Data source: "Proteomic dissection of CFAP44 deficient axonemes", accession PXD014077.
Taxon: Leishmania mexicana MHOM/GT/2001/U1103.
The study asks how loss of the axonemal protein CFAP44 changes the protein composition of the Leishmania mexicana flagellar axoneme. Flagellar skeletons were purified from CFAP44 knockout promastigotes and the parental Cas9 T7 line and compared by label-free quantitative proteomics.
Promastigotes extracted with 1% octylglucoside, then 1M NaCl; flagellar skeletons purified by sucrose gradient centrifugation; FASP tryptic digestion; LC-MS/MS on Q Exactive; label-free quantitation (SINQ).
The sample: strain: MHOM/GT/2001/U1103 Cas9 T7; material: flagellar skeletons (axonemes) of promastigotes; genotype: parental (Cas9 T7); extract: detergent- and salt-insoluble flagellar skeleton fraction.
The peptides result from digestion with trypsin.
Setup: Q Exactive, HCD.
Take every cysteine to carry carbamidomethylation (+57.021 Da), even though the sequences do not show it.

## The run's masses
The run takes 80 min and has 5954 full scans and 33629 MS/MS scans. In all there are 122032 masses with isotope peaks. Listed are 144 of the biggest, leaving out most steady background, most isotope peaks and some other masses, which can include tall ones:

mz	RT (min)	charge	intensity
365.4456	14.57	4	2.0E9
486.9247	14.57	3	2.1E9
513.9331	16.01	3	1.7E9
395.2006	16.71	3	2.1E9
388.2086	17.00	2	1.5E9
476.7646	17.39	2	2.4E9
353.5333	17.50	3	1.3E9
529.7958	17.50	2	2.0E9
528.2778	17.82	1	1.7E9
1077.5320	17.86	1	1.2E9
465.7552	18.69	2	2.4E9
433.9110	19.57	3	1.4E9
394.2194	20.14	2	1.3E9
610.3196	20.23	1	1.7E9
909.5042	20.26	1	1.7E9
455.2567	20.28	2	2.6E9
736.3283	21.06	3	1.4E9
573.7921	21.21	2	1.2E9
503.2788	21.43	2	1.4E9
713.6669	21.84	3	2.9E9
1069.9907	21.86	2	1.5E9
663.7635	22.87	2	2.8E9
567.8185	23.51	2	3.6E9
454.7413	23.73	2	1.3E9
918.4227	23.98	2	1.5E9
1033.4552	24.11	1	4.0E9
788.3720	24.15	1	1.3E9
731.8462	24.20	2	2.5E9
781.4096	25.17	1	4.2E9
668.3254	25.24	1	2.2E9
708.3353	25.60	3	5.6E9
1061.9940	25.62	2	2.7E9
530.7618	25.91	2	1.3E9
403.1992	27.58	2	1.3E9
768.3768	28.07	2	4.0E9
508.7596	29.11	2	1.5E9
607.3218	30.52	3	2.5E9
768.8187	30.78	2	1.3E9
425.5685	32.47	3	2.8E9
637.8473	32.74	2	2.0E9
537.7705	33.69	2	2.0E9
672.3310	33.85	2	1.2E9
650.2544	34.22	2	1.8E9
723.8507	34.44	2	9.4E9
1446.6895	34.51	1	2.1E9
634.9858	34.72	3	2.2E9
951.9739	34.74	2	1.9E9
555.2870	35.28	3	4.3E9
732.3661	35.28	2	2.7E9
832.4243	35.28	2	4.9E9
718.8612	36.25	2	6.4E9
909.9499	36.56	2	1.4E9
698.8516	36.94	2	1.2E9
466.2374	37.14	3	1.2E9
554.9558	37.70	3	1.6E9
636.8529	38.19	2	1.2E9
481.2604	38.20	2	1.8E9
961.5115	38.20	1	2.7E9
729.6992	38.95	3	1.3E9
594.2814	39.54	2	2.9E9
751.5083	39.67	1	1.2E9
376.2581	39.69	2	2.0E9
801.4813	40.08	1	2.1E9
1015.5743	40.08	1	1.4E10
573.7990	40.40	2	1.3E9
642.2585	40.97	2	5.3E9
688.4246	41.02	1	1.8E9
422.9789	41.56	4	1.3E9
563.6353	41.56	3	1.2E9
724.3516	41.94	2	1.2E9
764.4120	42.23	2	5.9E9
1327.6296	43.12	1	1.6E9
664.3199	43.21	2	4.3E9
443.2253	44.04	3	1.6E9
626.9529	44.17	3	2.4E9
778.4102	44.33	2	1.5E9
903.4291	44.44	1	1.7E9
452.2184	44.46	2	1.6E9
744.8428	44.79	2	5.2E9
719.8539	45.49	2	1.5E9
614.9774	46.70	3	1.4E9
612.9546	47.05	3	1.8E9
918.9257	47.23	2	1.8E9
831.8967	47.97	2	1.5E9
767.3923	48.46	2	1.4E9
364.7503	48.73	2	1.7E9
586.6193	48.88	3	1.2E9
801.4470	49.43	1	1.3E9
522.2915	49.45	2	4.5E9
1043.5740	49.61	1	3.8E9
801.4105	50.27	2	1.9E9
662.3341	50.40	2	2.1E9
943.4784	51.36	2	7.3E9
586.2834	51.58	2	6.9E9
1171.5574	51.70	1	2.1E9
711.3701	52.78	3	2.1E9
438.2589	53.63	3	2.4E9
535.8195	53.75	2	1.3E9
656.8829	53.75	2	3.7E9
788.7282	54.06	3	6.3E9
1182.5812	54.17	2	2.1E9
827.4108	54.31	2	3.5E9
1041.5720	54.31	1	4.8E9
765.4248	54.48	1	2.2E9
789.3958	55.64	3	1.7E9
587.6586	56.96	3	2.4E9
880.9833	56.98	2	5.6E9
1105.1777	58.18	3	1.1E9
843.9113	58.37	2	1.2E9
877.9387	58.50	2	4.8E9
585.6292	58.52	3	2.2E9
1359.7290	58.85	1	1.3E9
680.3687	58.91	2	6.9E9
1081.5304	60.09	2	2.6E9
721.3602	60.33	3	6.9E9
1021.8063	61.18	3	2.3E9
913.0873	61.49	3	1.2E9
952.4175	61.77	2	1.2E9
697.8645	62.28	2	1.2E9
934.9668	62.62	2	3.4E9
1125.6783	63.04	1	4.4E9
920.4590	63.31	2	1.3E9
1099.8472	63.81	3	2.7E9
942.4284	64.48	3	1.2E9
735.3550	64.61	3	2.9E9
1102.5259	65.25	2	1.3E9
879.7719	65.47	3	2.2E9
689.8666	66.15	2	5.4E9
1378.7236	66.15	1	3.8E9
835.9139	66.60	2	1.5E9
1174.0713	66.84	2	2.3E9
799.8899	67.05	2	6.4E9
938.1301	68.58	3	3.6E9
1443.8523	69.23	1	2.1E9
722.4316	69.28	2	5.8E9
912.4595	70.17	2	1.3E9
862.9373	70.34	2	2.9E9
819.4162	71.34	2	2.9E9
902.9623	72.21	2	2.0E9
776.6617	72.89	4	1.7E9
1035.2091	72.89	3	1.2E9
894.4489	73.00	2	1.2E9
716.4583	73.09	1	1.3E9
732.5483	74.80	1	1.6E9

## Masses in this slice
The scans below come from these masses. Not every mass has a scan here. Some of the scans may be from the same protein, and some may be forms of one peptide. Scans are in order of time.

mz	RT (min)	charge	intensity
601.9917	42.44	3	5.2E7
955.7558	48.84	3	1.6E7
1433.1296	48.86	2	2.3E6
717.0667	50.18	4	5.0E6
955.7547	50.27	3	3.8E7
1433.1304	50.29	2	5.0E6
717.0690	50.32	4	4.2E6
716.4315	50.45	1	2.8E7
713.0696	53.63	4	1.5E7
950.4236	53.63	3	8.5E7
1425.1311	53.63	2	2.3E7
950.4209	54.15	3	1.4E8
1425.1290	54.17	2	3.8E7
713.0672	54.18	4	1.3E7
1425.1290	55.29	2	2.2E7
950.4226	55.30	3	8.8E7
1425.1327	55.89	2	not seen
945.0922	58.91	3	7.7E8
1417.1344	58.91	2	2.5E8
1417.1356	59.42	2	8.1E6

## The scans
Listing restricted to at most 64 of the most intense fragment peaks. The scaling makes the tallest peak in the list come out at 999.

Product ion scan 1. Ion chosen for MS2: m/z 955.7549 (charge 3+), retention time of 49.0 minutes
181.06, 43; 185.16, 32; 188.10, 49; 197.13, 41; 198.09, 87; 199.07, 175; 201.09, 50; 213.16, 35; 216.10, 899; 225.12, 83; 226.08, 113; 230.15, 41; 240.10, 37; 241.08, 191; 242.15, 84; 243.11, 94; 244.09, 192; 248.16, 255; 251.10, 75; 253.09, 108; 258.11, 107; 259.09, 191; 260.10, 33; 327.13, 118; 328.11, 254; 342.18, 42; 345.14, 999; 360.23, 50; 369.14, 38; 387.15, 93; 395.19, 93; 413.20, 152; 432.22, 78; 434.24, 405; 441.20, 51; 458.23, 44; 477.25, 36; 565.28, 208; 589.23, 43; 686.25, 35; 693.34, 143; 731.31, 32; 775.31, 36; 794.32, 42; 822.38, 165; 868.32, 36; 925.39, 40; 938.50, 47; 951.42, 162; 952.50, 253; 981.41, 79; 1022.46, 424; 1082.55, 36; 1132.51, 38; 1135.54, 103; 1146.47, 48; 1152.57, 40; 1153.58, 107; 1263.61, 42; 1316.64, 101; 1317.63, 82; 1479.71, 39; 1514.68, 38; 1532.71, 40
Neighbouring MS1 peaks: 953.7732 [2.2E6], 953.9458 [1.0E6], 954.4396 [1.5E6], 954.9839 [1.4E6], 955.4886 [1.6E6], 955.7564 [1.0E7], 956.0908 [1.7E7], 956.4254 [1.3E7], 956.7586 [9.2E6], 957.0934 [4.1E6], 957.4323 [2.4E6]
Potential peptides:
1) TNEIQNVAM(ox)HDGEM(ox)QIAEEQMWTK, probability 0.99
From: Paraflagellar rod protein 1D (LMXM_08_29_1760, E9ALP7)
Ions assigned: 188.10 (a2) | 198.09 (b2-H2O) | 199.07 (b2-NH3) | 201.09 (internal AE) | 216.10 (b2) | 226.08 (internal NE-H2O) | 230.15 (y2-H2O) | 240.10 (internal EQ-H2O) | 241.08 (internal EE-H2O) | 242.15 (internal IQ) | 243.11 (internal QN) | 244.09 (internal NE) | 248.16 (y2) | 253.09 (internal HD) | 258.11 (internal EQ) | 259.09 (internal EE) | 260.10 (internal QM) | 327.13 (b3-H2O) | 328.11 (b3-NH3) | 342.18 (internal QNV) | 345.14 (b3) | 369.14 (internal EEQ-H2O) | 387.15 (internal EEQ) | 434.24 (y3) | 441.20 (b4-NH3) | 458.23 (b4) | 565.28 (y4) | 693.34 (y5) | 822.38 (y6) | 951.42 (y7) | 1022.46 (y8) | 1135.54 (y9) | 1263.61 (y10) | 1532.71 (y13-CH4SO)

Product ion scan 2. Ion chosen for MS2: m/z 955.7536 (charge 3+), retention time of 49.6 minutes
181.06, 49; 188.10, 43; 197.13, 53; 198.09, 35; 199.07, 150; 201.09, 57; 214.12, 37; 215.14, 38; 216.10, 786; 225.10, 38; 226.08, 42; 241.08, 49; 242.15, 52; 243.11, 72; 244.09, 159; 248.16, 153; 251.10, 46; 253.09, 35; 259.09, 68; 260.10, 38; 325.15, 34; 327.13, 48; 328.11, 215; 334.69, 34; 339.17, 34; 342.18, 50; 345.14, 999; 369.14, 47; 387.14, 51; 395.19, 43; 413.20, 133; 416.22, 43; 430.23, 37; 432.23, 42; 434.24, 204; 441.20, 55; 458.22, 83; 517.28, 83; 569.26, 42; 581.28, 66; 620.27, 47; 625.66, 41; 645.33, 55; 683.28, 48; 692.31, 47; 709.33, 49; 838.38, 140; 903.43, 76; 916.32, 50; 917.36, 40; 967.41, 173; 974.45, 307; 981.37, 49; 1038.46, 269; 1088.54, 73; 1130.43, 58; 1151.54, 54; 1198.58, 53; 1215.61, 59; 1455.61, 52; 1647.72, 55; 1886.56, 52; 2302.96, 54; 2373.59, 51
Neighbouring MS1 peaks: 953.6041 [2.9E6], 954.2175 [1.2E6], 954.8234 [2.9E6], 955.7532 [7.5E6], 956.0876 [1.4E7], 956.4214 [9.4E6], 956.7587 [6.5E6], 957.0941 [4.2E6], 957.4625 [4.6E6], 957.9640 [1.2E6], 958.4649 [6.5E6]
Same precursor as scan 1. A modification may sit on another residue here, which would move the fragments between the two sites. Shared peaks include scan 1's b2, b3, b4, y2 and y3.
Potential peptides:
1) TNEIQNVAM(ox)HDGEMQIAEEQM(ox)WTK, probability 0.85
2) TNEIQNVAMHDGEM(ox)QIAEEQM(ox)WTK, probability 0.10
From: Paraflagellar rod protein 1D (LMXM_08_29_1760, E9ALP7)
Ions assigned, taking the likeliest candidate: 188.10 (a2) | 198.09 (b2-H2O) | 199.07 (b2-NH3) | 201.09 (internal AE) | 214.12 (internal NV) | 216.10 (b2) | 225.10 (internal HD-CO) | 226.08 (internal NE-H2O) | 241.08 (internal EE-H2O) | 242.15 (internal IQ) | 243.11 (internal QN) | 244.09 (internal NE) | 248.16 (y2) | 253.09 (internal HD) | 259.09 (internal EE) | 260.10 (internal MQ) | 327.13 (b3-H2O) | 328.11 (b3-NH3) | 342.18 (internal QNV) | 345.14 (b3) | 416.22 (y3-H2O) | 430.23 (a4) | 434.24 (y3) | 441.20 (b4-NH3) | 458.22 (b4) | 517.28 (y4-CH4SO) | 569.26 (b5-NH3) | 581.28 (y4) | 645.33 (y5-CH4SO) | 692.31 (y5-NH3) | 709.33 (y5) | 838.38 (y6) | 903.43 (y7-CH4SO) | 967.41 (y7) | 974.45 (y8-CH4SO) | 1038.46 (y8) | 1151.54 (y9) | 1455.61 (b13) | 1647.72 (y14-CH4SO)

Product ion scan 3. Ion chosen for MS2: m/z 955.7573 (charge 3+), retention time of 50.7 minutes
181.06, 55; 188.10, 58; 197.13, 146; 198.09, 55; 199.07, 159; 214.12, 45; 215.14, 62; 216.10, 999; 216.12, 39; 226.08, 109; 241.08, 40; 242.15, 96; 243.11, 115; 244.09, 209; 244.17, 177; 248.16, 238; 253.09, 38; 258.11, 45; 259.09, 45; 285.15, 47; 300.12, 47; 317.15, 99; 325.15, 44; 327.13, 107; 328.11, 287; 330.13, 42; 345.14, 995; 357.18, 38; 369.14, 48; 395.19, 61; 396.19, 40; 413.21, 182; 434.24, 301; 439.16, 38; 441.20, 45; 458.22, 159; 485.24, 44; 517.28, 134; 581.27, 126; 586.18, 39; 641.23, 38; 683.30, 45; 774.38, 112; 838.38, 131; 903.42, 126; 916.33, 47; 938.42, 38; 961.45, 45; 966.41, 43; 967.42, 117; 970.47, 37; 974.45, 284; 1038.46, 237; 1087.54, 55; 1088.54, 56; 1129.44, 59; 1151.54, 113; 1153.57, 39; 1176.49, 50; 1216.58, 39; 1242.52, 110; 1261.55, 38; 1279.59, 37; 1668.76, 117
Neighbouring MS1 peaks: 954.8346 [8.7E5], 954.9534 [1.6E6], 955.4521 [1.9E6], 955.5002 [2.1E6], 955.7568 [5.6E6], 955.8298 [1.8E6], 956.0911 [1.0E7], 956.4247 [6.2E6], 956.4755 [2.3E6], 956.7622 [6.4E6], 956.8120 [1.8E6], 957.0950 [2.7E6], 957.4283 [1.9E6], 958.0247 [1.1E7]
Same precursor as scan 1, but 2 min later. A modification may sit on another residue here, which would move the fragments between the two sites. The peaks in common include that scan's b2, b3, b4, y2 and y3.
Potential peptides:
1) TNEIQNVAMHDGEM(ox)QIAEEQM(ox)WTK, probability 0.55
2) TNEIQNVAM(ox)HDGEMQIAEEQM(ox)WTK, probability 0.35
From: Paraflagellar rod protein 1D (LMXM_08_29_1760, E9ALP7)
Ions assigned, taking the likeliest candidate: 188.10 (a2) | 198.09 (b2-H2O) | 199.07 (b2-NH3) | 214.12 (internal NV) | 216.10 (b2) | 226.08 (internal NE-H2O) | 241.08 (internal EE-H2O) | 242.15 (internal IQ) | 243.11 (internal QN) | 244.09 (internal NE) | 248.16 (y2) | 253.09 (internal HD) | 258.11 (internal EQ) | 259.09 (internal EE) | 285.15 (internal NVA) | 317.15 (a3) | 327.13 (b3-H2O) | 328.11 (b3-NH3) | 330.13 (internal AEE) | 345.14 (b3) | 357.18 (internal NEI) | 434.24 (y3) | 439.16 (internal HDGE) | 441.20 (b4-NH3) | 458.22 (b4) | 485.24 (internal NEIQ) | 517.28 (y4-CH4SO) | 581.27 (y4) | 683.30 (b6-NH3) | 774.38 (y6-CH4SO) | 838.38 (y6) | 903.42 (y7-CH4SO) | 967.42 (y7) | 974.45 (y8-CH4SO) | 1038.46 (y8) | 1087.54 (y9-CH4SO) | 1088.54 (y9-CH4SO 13C) | 1151.54 (y9)

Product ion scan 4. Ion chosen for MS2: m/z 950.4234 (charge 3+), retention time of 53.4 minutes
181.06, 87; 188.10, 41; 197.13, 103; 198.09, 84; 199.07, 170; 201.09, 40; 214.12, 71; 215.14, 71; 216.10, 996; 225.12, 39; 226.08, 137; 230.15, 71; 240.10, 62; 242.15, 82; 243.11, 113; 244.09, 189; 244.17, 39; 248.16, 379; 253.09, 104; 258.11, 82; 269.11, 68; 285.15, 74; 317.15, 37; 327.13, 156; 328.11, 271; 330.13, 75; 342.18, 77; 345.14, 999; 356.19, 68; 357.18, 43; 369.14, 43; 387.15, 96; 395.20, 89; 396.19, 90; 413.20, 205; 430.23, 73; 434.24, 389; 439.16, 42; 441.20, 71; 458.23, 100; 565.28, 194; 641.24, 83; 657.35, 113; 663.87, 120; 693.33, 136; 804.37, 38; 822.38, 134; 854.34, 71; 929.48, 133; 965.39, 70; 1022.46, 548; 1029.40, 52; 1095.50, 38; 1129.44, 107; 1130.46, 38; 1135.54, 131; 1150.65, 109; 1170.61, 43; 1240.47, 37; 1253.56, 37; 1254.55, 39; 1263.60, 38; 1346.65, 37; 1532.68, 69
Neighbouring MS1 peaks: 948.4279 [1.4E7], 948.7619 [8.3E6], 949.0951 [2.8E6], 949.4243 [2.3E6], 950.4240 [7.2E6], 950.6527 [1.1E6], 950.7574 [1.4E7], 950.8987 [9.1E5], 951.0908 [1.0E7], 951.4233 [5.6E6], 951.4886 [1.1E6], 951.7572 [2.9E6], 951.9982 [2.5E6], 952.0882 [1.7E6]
Against scan 2, this peptide measures about 15.99 Da lighter. Shared peaks include that scan's b2, b3, b4, y2 and y3. Shifted by that mass: that scan's y4 to 565.28, y5 to 693.33, y6 to 822.38, y8 to 1022.46, y9 to 1135.54.
Potential peptides:
1) TNEIQNVAMHDGEM(ox)QIAEEQMWTK, probability 0.85
2) TNEIQNVAM(ox)HDGEMQIAEEQMWTK, probability 0.10
From: Paraflagellar rod protein 1D (LMXM_08_29_1760, E9ALP7)
Ions assigned, taking the likeliest candidate: 188.10 (a2) | 198.09 (b2-H2O) | 199.07 (b2-NH3) | 201.09 (internal AE) | 214.12 (internal NV) | 216.10 (b2) | 226.08 (internal NE-H2O) | 230.15 (y2-H2O) | 240.10 (internal EQ-H2O) | 242.15 (internal IQ) | 243.11 (internal QN) | 244.09 (internal NE) | 248.16 (y2) | 253.09 (internal HD) | 258.11 (internal EQ) | 269.11 (internal MH) | 285.15 (internal NVA) | 317.15 (a3) | 327.13 (b3-H2O) | 328.11 (b3-NH3) | 330.13 (internal AEE) | 342.18 (internal QNV) | 345.14 (b3) | 356.19 (internal IQN) | 357.18 (internal NEI) | 369.14 (internal EEQ-H2O) | 387.15 (internal EEQ) | 430.23 (a4) | 434.24 (y3) | 439.16 (internal HDGE) | 441.20 (b4-NH3) | 458.23 (b4) | 565.28 (y4) | 693.33 (y5) | 804.37 (y6-H2O) | 822.38 (y6) | 1022.46 (y8) | 1135.54 (y9) | 1253.56 (b11) | 1263.60 (y10) | 1346.65 (y11-CH4SO)

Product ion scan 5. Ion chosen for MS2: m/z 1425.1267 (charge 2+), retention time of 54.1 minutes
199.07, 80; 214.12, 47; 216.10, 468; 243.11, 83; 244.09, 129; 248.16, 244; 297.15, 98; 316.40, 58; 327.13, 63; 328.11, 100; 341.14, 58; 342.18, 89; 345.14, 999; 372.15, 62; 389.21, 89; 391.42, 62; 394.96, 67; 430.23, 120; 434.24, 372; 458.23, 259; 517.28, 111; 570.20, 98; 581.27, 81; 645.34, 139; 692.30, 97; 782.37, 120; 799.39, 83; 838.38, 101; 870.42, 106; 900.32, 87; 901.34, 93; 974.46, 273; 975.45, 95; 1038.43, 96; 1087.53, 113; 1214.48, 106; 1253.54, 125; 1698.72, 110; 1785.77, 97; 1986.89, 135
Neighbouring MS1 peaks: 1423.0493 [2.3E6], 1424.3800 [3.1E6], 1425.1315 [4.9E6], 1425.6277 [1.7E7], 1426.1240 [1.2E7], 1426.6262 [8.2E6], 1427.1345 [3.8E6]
Same neutral mass as scan 4, in a different charge state. A modification may sit on another residue here, which would move the fragments between the two sites. Recurring here: scan 4's b2, b3, b4, b11, y2 and y3.
Potential peptides:
1) TNEIQNVAMHDGEMQIAEEQM(ox)WTK, probability 0.90
From: Paraflagellar rod protein 1D (LMXM_08_29_1760, E9ALP7)
Ions assigned: 199.07 (b2-NH3) | 216.10 (b2) | 243.11 (internal QN) | 244.09 (internal NE) | 248.16 (y2) | 327.13 (b3-H2O) | 328.11 (b3-NH3) | 342.18 (internal QNV) | 345.14 (b3) | 430.23 (a4) | 434.24 (y3) | 458.23 (b4) | 517.28 (y4-CH4SO) | 581.27 (y4) | 645.34 (y5-CH4SO) | 692.30 (y5-NH3) | 782.37 (b7-NH3) | 799.39 (b7) | 838.38 (y6) | 870.42 (b8) | 1253.54 (b11) | 1698.72 (b15)

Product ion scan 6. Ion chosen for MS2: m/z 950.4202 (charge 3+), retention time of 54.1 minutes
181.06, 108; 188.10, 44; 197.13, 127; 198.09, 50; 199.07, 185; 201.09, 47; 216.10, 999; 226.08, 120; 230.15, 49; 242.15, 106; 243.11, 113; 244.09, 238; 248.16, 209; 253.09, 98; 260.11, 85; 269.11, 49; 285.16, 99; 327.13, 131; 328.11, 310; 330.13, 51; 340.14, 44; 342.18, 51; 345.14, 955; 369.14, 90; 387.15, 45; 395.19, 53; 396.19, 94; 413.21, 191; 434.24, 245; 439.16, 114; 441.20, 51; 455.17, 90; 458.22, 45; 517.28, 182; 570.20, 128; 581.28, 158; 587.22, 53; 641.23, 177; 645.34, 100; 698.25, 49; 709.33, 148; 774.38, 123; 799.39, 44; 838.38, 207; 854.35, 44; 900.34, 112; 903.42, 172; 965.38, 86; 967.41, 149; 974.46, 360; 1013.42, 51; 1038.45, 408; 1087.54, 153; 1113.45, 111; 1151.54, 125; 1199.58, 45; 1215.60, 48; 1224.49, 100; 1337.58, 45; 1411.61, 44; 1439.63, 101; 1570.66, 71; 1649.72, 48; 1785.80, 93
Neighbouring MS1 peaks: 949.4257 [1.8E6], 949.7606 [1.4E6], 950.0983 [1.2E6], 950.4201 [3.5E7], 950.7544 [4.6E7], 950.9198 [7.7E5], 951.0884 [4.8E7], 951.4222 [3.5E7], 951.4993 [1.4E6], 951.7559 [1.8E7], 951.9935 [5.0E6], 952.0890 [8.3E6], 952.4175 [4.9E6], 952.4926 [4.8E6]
The same neutral mass as scan 5, in a different charge state and at about the same time. Recurring here: that scan's b2, b3, b4, b7, y2, y3, y4 and y6.
Potential peptides:
1) TNEIQNVAMHDGEMQIAEEQM(ox)WTK, probability 0.99
From: Paraflagellar rod protein 1D (LMXM_08_29_1760, E9ALP7)
Ions assigned: 188.10 (a2) | 198.09 (b2-H2O) | 199.07 (b2-NH3) | 201.09 (internal AE) | 216.10 (b2) | 226.08 (internal NE-H2O) | 230.15 (y2-H2O) | 242.15 (internal IQ) | 243.11 (internal QN) | 244.09 (internal NE) | 248.16 (y2) | 253.09 (internal HD) | 260.11 (internal MQ) | 269.11 (internal MH) | 285.16 (internal NVA) | 327.13 (b3-H2O) | 328.11 (b3-NH3) | 330.13 (internal AEE) | 340.14 (internal AMH) | 342.18 (internal QNV) | 345.14 (b3) | 434.24 (y3) | 439.16 (internal HDGE) | 441.20 (b4-NH3) | 455.17 (internal AMHD) | 458.22 (b4) | 517.28 (y4-CH4SO) | 581.28 (y4) | 645.34 (y5-CH4SO) | 709.33 (y5) | 774.38 (y6-CH4SO) | 799.39 (b7) | 838.38 (y6) | 903.42 (y7-CH4SO) | 967.41 (y7) | 974.46 (y8-CH4SO) | 1038.45 (y8) | 1087.54 (y9-CH4SO) | 1151.54 (y9) | 1215.60 (y10-CH4SO) | 1439.63 (b13) | 1570.66 (b14)

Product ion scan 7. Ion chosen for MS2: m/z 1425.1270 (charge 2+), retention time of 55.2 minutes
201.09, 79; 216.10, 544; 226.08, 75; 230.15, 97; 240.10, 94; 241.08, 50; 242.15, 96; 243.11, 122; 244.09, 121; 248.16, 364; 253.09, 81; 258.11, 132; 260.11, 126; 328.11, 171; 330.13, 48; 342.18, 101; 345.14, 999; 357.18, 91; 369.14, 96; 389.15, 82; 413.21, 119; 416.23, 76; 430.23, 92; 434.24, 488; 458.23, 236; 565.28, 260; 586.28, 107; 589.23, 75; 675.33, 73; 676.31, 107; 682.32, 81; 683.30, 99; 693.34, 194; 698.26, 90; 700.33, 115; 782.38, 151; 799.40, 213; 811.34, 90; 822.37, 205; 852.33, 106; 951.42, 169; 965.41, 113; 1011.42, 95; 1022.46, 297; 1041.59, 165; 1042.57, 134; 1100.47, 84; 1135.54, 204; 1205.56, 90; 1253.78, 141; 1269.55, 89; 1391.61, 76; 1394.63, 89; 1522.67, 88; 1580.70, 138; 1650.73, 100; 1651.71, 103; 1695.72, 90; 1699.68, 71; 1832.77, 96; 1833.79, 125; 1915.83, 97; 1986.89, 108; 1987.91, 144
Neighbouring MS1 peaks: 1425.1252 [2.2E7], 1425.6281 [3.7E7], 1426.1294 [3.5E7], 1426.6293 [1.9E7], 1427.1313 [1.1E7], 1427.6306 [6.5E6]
Same precursor as scan 5. A modification may sit on another residue here, which would move the fragments between the two sites. Shared peaks include that scan's b2, b3, b4, b7, y2 and y3.
Potential peptides:
1) TNEIQNVAM(ox)HDGEMQIAEEQMWTK, probability 0.99
From: Paraflagellar rod protein 1D (LMXM_08_29_1760, E9ALP7)
Ions assigned: 201.09 (internal AE) | 216.10 (b2) | 226.08 (internal NE-H2O) | 230.15 (y2-H2O) | 240.10 (internal EQ-H2O) | 242.15 (internal IQ) | 243.11 (internal QN) | 244.09 (internal NE) | 248.16 (y2) | 253.09 (internal HD) | 258.11 (internal EQ) | 260.11 (internal MQ) | 328.11 (b3-NH3) | 330.13 (internal AEE) | 342.18 (internal QNV) | 345.14 (b3) | 357.18 (internal NEI) | 389.15 (internal EMQ) | 416.23 (y3-H2O) | 430.23 (a4) | 434.24 (y3) | 458.23 (b4) | 565.28 (y4) | 586.28 (b5) | 675.33 (y5-H2O) | 676.31 (y5-NH3) | 682.32 (b6-H2O) | 683.30 (b6-NH3) | 693.34 (y5) | 700.33 (b6) | 782.38 (b7-NH3) | 799.40 (b7) | 822.37 (y6) | 951.42 (y7) | 1022.46 (y8) | 1135.54 (y9) | 1205.56 (b11-CH4SO) | 1269.55 (b11) | 1391.61 (b13-CH4SO) | 1394.63 (y11) | 1522.67 (b14-CH4SO) | 1580.70 (y13) | 1650.73 (b15-CH4SO) | 1695.72 (y14) | 1832.77 (y15) | 1915.83 (y16-CH4SO)

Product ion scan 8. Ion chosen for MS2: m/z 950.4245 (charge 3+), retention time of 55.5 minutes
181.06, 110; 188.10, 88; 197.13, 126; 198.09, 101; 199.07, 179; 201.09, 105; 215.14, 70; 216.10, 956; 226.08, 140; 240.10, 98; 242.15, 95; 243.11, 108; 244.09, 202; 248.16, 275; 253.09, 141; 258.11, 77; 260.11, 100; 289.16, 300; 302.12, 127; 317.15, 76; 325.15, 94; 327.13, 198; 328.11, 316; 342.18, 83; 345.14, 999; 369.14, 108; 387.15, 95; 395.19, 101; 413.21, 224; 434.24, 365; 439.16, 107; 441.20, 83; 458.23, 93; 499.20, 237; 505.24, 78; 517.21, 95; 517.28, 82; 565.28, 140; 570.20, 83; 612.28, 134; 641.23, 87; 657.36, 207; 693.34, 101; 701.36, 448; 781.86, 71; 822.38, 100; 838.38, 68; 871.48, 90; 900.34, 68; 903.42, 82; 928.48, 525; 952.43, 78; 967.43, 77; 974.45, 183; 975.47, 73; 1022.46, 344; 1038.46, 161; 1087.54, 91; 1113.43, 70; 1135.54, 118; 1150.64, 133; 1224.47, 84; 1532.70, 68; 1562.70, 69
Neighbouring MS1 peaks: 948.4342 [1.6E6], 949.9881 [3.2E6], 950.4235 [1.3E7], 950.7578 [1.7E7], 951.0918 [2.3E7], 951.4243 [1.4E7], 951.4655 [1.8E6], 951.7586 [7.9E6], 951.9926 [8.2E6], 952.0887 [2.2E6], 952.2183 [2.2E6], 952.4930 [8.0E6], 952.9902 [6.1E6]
The same precursor as scan 4, but 2 min later. Shared peaks include scan 4's b4, y2, y3, y4, y5, y6, y8 and y9.
Potential peptides:
1) TNEIQNVAMHDGEM(ox)QIAEEQMWTK, probability 0.50
2) TNEIQNVAM(ox)HDGEMQIAEEQMWTK, probability 0.35
From: Paraflagellar rod protein 1D (LMXM_08_29_1760, E9ALP7)
Ions assigned, taking the likeliest candidate: 188.10 (a2) | 198.09 (b2-H2O) | 199.07 (b2-NH3) | 201.09 (internal AE) | 216.10 (b2) | 226.08 (internal NE-H2O) | 240.10 (internal EQ-H2O) | 242.15 (internal IQ) | 243.11 (internal QN) | 244.09 (internal NE) | 248.16 (y2) | 253.09 (internal HD) | 258.11 (internal EQ) | 260.11 (internal QM) | 317.15 (a3) | 327.13 (b3-H2O) | 328.11 (b3-NH3) | 342.18 (internal QNV) | 345.14 (b3) | 434.24 (y3) | 439.16 (internal HDGE) | 441.20 (b4-NH3) | 458.23 (b4) | 565.28 (y4) | 693.34 (y5) | 822.38 (y6) | 1022.46 (y8) | 1135.54 (y9) | 1532.70 (y13-CH4SO)

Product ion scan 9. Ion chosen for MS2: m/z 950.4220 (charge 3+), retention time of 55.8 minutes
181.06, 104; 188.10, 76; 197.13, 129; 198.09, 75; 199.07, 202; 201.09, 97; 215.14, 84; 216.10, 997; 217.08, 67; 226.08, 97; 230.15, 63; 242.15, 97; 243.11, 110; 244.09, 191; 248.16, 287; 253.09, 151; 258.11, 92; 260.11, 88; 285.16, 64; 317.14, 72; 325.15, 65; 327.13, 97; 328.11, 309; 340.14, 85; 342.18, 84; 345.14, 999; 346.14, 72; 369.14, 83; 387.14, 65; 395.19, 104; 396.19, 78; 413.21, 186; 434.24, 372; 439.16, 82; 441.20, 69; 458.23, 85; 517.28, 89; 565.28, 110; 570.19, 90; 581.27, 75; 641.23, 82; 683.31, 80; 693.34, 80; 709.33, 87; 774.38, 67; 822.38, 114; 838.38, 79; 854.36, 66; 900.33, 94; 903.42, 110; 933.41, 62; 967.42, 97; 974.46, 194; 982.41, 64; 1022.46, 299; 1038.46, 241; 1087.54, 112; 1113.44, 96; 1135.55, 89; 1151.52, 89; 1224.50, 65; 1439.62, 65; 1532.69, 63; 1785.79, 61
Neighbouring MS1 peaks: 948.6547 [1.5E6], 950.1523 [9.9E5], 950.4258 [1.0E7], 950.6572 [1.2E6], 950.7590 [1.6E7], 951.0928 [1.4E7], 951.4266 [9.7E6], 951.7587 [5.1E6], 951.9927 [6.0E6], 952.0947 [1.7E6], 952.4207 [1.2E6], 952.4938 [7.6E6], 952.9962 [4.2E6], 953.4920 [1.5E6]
The same precursor as scan 4, but 2 min later. The peaks in common include scan 4's b4, y2, y3, y4, y5, y6, y8 and y9.
Potential peptides:
1) TNEIQNVAMHDGEM(ox)QIAEEQMWTK, probability 0.60
2) TNEIQNVAMHDGEMQIAEEQM(ox)WTK, probability 0.25
3) none of these, probability 0.15
From: Paraflagellar rod protein 1D (LMXM_08_29_1760, E9ALP7)
Ions assigned, taking the likeliest candidate: 188.10 (a2) | 198.09 (b2-H2O) | 199.07 (b2-NH3) | 201.09 (internal AE) | 216.10 (b2) | 226.08 (internal NE-H2O) | 230.15 (y2-H2O) | 242.15 (internal IQ) | 243.11 (internal QN) | 244.09 (internal NE) | 248.16 (y2) | 253.09 (internal HD) | 258.11 (internal EQ) | 260.11 (internal QM) | 285.16 (internal NVA) | 317.14 (a3) | 327.13 (b3-H2O) | 328.11 (b3-NH3) | 340.14 (internal AMH) | 342.18 (internal QNV) | 345.14 (b3) | 434.24 (y3) | 439.16 (internal HDGE) | 441.20 (b4-NH3) | 458.23 (b4) | 565.28 (y4) | 683.31 (b6-NH3) | 693.34 (y5) | 822.38 (y6) | 933.41 (y7-H2O) | 1022.46 (y8) | 1135.55 (y9) | 1439.62 (b13)

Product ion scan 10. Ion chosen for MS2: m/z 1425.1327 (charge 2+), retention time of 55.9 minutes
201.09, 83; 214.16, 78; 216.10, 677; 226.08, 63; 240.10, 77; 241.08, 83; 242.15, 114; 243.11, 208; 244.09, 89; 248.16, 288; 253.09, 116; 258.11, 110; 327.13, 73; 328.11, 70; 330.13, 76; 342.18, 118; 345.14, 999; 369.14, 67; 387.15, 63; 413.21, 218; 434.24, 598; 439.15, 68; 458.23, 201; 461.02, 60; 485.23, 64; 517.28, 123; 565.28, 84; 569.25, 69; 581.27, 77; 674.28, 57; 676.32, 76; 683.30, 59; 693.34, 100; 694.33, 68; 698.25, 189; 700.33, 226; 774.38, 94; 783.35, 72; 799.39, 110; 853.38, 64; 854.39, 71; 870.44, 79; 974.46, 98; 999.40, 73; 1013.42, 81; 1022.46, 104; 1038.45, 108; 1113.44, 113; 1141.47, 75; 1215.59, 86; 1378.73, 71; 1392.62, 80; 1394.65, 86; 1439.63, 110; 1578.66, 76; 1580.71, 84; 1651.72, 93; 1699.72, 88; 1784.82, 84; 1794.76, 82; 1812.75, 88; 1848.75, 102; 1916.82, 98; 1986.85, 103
The same neutral mass as scan 4, at another charge, but 3 min later. A modification may sit on another residue here, which would move the fragments between the two sites. Recurring here: that scan's b2, b3, b4, y2, y3, y4, y5 and y8.
Potential peptides:
1) TNEIQNVAM(ox)HDGEMQIAEEQMWTK, probability 0.85
2) TNEIQNVAMHDGEM(ox)QIAEEQMWTK, probability 0.15
From: Paraflagellar rod protein 1D (LMXM_08_29_1760, E9ALP7)
Ions assigned, taking the likeliest candidate: 201.09 (internal AE) | 214.16 (internal IQ-CO) | 216.10 (b2) | 226.08 (internal NE-H2O) | 240.10 (internal EQ-H2O) | 242.15 (internal IQ) | 243.11 (internal QN) | 244.09 (internal NE) | 248.16 (y2) | 253.09 (internal HD) | 258.11 (internal EQ) | 327.13 (b3-H2O) | 328.11 (b3-NH3) | 330.13 (internal AEE) | 342.18 (internal QNV) | 345.14 (b3) | 369.14 (internal EEQ-H2O) | 387.15 (internal EEQ) | 434.24 (y3) | 458.23 (b4) | 485.23 (internal NEIQ) | 565.28 (y4) | 569.25 (b5-NH3) | 676.32 (y5-NH3) | 683.30 (b6-NH3) | 693.34 (y5) | 700.33 (b6) | 799.39 (b7) | 870.44 (b8) | 1022.46 (y8) | 1394.65 (y11) | 1580.71 (y13)

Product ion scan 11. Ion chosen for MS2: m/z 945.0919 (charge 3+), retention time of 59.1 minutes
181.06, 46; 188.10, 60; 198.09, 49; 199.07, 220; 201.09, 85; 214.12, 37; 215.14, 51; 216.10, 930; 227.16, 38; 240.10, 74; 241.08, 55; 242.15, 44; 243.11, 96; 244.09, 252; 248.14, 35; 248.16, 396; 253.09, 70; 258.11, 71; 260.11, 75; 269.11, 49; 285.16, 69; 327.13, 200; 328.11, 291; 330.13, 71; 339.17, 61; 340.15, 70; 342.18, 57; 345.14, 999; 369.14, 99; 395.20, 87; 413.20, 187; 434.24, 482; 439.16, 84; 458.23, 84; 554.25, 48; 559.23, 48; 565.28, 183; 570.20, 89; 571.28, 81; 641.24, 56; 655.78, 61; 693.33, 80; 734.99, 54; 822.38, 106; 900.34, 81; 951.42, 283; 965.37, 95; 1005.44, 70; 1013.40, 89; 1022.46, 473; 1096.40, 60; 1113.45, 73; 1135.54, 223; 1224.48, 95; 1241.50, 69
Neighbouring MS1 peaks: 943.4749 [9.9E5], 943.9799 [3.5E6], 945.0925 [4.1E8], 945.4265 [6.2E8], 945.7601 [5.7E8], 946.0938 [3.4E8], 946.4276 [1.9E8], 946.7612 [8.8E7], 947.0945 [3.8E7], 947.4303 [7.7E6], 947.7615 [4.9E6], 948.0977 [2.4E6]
Compared with scan 6, the neutral mass is about 15.98 Da lighter. The peaks in common include that scan's b2, b3, b4, y2 and y3. Shifted by that mass: scan 6's y4 to 565.28, y5 to 693.33, y6 to 822.38, y7 to 951.42, y8 to 1022.46.
Potential peptides:
1) TNEIQNVAMHDGEMQIAEEQMWTK, probability 0.90
From: Paraflagellar rod protein 1D (LMXM_08_29_1760, E9ALP7)
Ions assigned: 188.10 (a2) | 198.09 (b2-H2O) | 199.07 (b2-NH3) | 201.09 (internal AE) | 214.12 (internal NV) | 216.10 (b2) | 240.10 (internal EQ-H2O) | 242.15 (internal IQ) | 243.11 (internal QN) | 244.09 (internal NE) | 248.16 (y2) | 253.09 (internal HD) | 258.11 (internal EQ) | 260.11 (internal MQ) | 269.11 (internal MH) | 285.16 (internal NVA) | 327.13 (b3-H2O) | 328.11 (b3-NH3) | 330.13 (internal AEE) | 342.18 (internal QNV) | 345.14 (b3) | 434.24 (y3) | 439.16 (internal HDGE) | 458.23 (b4) | 565.28 (y4) | 693.33 (y5) | 822.38 (y6) | 951.42 (y7) | 1005.44 (y8-NH3) | 1022.46 (y8) | 1135.54 (y9)

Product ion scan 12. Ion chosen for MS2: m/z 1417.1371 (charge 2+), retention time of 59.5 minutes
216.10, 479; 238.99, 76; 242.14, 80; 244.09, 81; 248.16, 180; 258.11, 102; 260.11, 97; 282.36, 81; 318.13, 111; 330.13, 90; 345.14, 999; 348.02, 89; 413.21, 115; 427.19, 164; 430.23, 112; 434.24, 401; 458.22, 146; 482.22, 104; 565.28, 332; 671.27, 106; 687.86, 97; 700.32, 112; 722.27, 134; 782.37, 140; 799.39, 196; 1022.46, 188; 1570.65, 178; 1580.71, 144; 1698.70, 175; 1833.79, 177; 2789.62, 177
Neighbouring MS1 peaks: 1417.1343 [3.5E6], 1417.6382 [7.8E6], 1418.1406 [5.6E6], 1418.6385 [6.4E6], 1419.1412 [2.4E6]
The same neutral mass as scan 11, at another charge and at about the same time. Recurring here: scan 11's b2, b3, b4, y2, y3, y4 and y8.
Potential peptides:
1) TNEIQNVAMHDGEMQIAEEQMWTK, probability 0.99
From: Paraflagellar rod protein 1D (LMXM_08_29_1760, E9ALP7)
Ions assigned: 216.10 (b2) | 244.09 (internal NE) | 248.16 (y2) | 258.11 (internal EQ) | 260.11 (internal MQ) | 318.13 (internal MW) | 330.13 (internal AEE) | 345.14 (b3) | 430.23 (a4) | 434.24 (y3) | 458.22 (b4) | 565.28 (y4) | 700.32 (b6) | 782.37 (b7-NH3) | 799.39 (b7) | 1022.46 (y8) | 1570.65 (b14) | 1580.71 (y13) | 1698.70 (b15)

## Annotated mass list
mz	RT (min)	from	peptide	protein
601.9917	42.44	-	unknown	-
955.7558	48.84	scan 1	TNEIQNVAM(ox)HDGEM(ox)QIAEEQMWTK	Paraflagellar rod protein 1D (E9ALP7)
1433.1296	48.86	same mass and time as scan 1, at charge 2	TNEIQNVAM(ox)HDGEM(ox)QIAEEQMWTK	Paraflagellar rod protein 1D (E9ALP7)
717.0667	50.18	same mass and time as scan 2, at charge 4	TNEIQNVAM(ox)HDGEMQIAEEQM(ox)WTK (site uncertain)	Paraflagellar rod protein 1D (E9ALP7)
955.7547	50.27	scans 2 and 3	TNEIQNVAM(ox)HDGEMQIAEEQM(ox)WTK (site uncertain)	Paraflagellar rod protein 1D (E9ALP7)
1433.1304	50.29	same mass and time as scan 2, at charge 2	TNEIQNVAM(ox)HDGEMQIAEEQM(ox)WTK (site uncertain)	Paraflagellar rod protein 1D (E9ALP7)
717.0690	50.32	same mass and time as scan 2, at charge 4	TNEIQNVAM(ox)HDGEMQIAEEQM(ox)WTK (site uncertain)	Paraflagellar rod protein 1D (E9ALP7)
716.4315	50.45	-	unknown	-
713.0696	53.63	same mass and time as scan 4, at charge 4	TNEIQNVAMHDGEM(ox)QIAEEQMWTK (site uncertain)	Paraflagellar rod protein 1D (E9ALP7)
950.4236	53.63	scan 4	TNEIQNVAMHDGEM(ox)QIAEEQMWTK (site uncertain)	Paraflagellar rod protein 1D (E9ALP7)
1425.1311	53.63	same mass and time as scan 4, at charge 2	TNEIQNVAMHDGEM(ox)QIAEEQMWTK (site uncertain)	Paraflagellar rod protein 1D (E9ALP7)
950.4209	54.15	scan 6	TNEIQNVAMHDGEMQIAEEQM(ox)WTK	Paraflagellar rod protein 1D (E9ALP7)
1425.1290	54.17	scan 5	TNEIQNVAMHDGEMQIAEEQM(ox)WTK	Paraflagellar rod protein 1D (E9ALP7)
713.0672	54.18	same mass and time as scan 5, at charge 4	TNEIQNVAMHDGEMQIAEEQM(ox)WTK	Paraflagellar rod protein 1D (E9ALP7)
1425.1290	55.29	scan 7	TNEIQNVAM(ox)HDGEMQIAEEQMWTK	Paraflagellar rod protein 1D (E9ALP7)
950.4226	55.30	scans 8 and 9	TNEIQNVAMHDGEM(ox)QIAEEQMWTK (site uncertain)	Paraflagellar rod protein 1D (E9ALP7)
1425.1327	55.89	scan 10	TNEIQNVAM(ox)HDGEMQIAEEQMWTK (site uncertain)	Paraflagellar rod protein 1D (E9ALP7)
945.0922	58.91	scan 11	TNEIQNVAMHDGEMQIAEEQMWTK	Paraflagellar rod protein 1D (E9ALP7)
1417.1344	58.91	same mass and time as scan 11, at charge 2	TNEIQNVAMHDGEMQIAEEQMWTK	Paraflagellar rod protein 1D (E9ALP7)
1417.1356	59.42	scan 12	TNEIQNVAMHDGEMQIAEEQMWTK	Paraflagellar rod protein 1D (E9ALP7)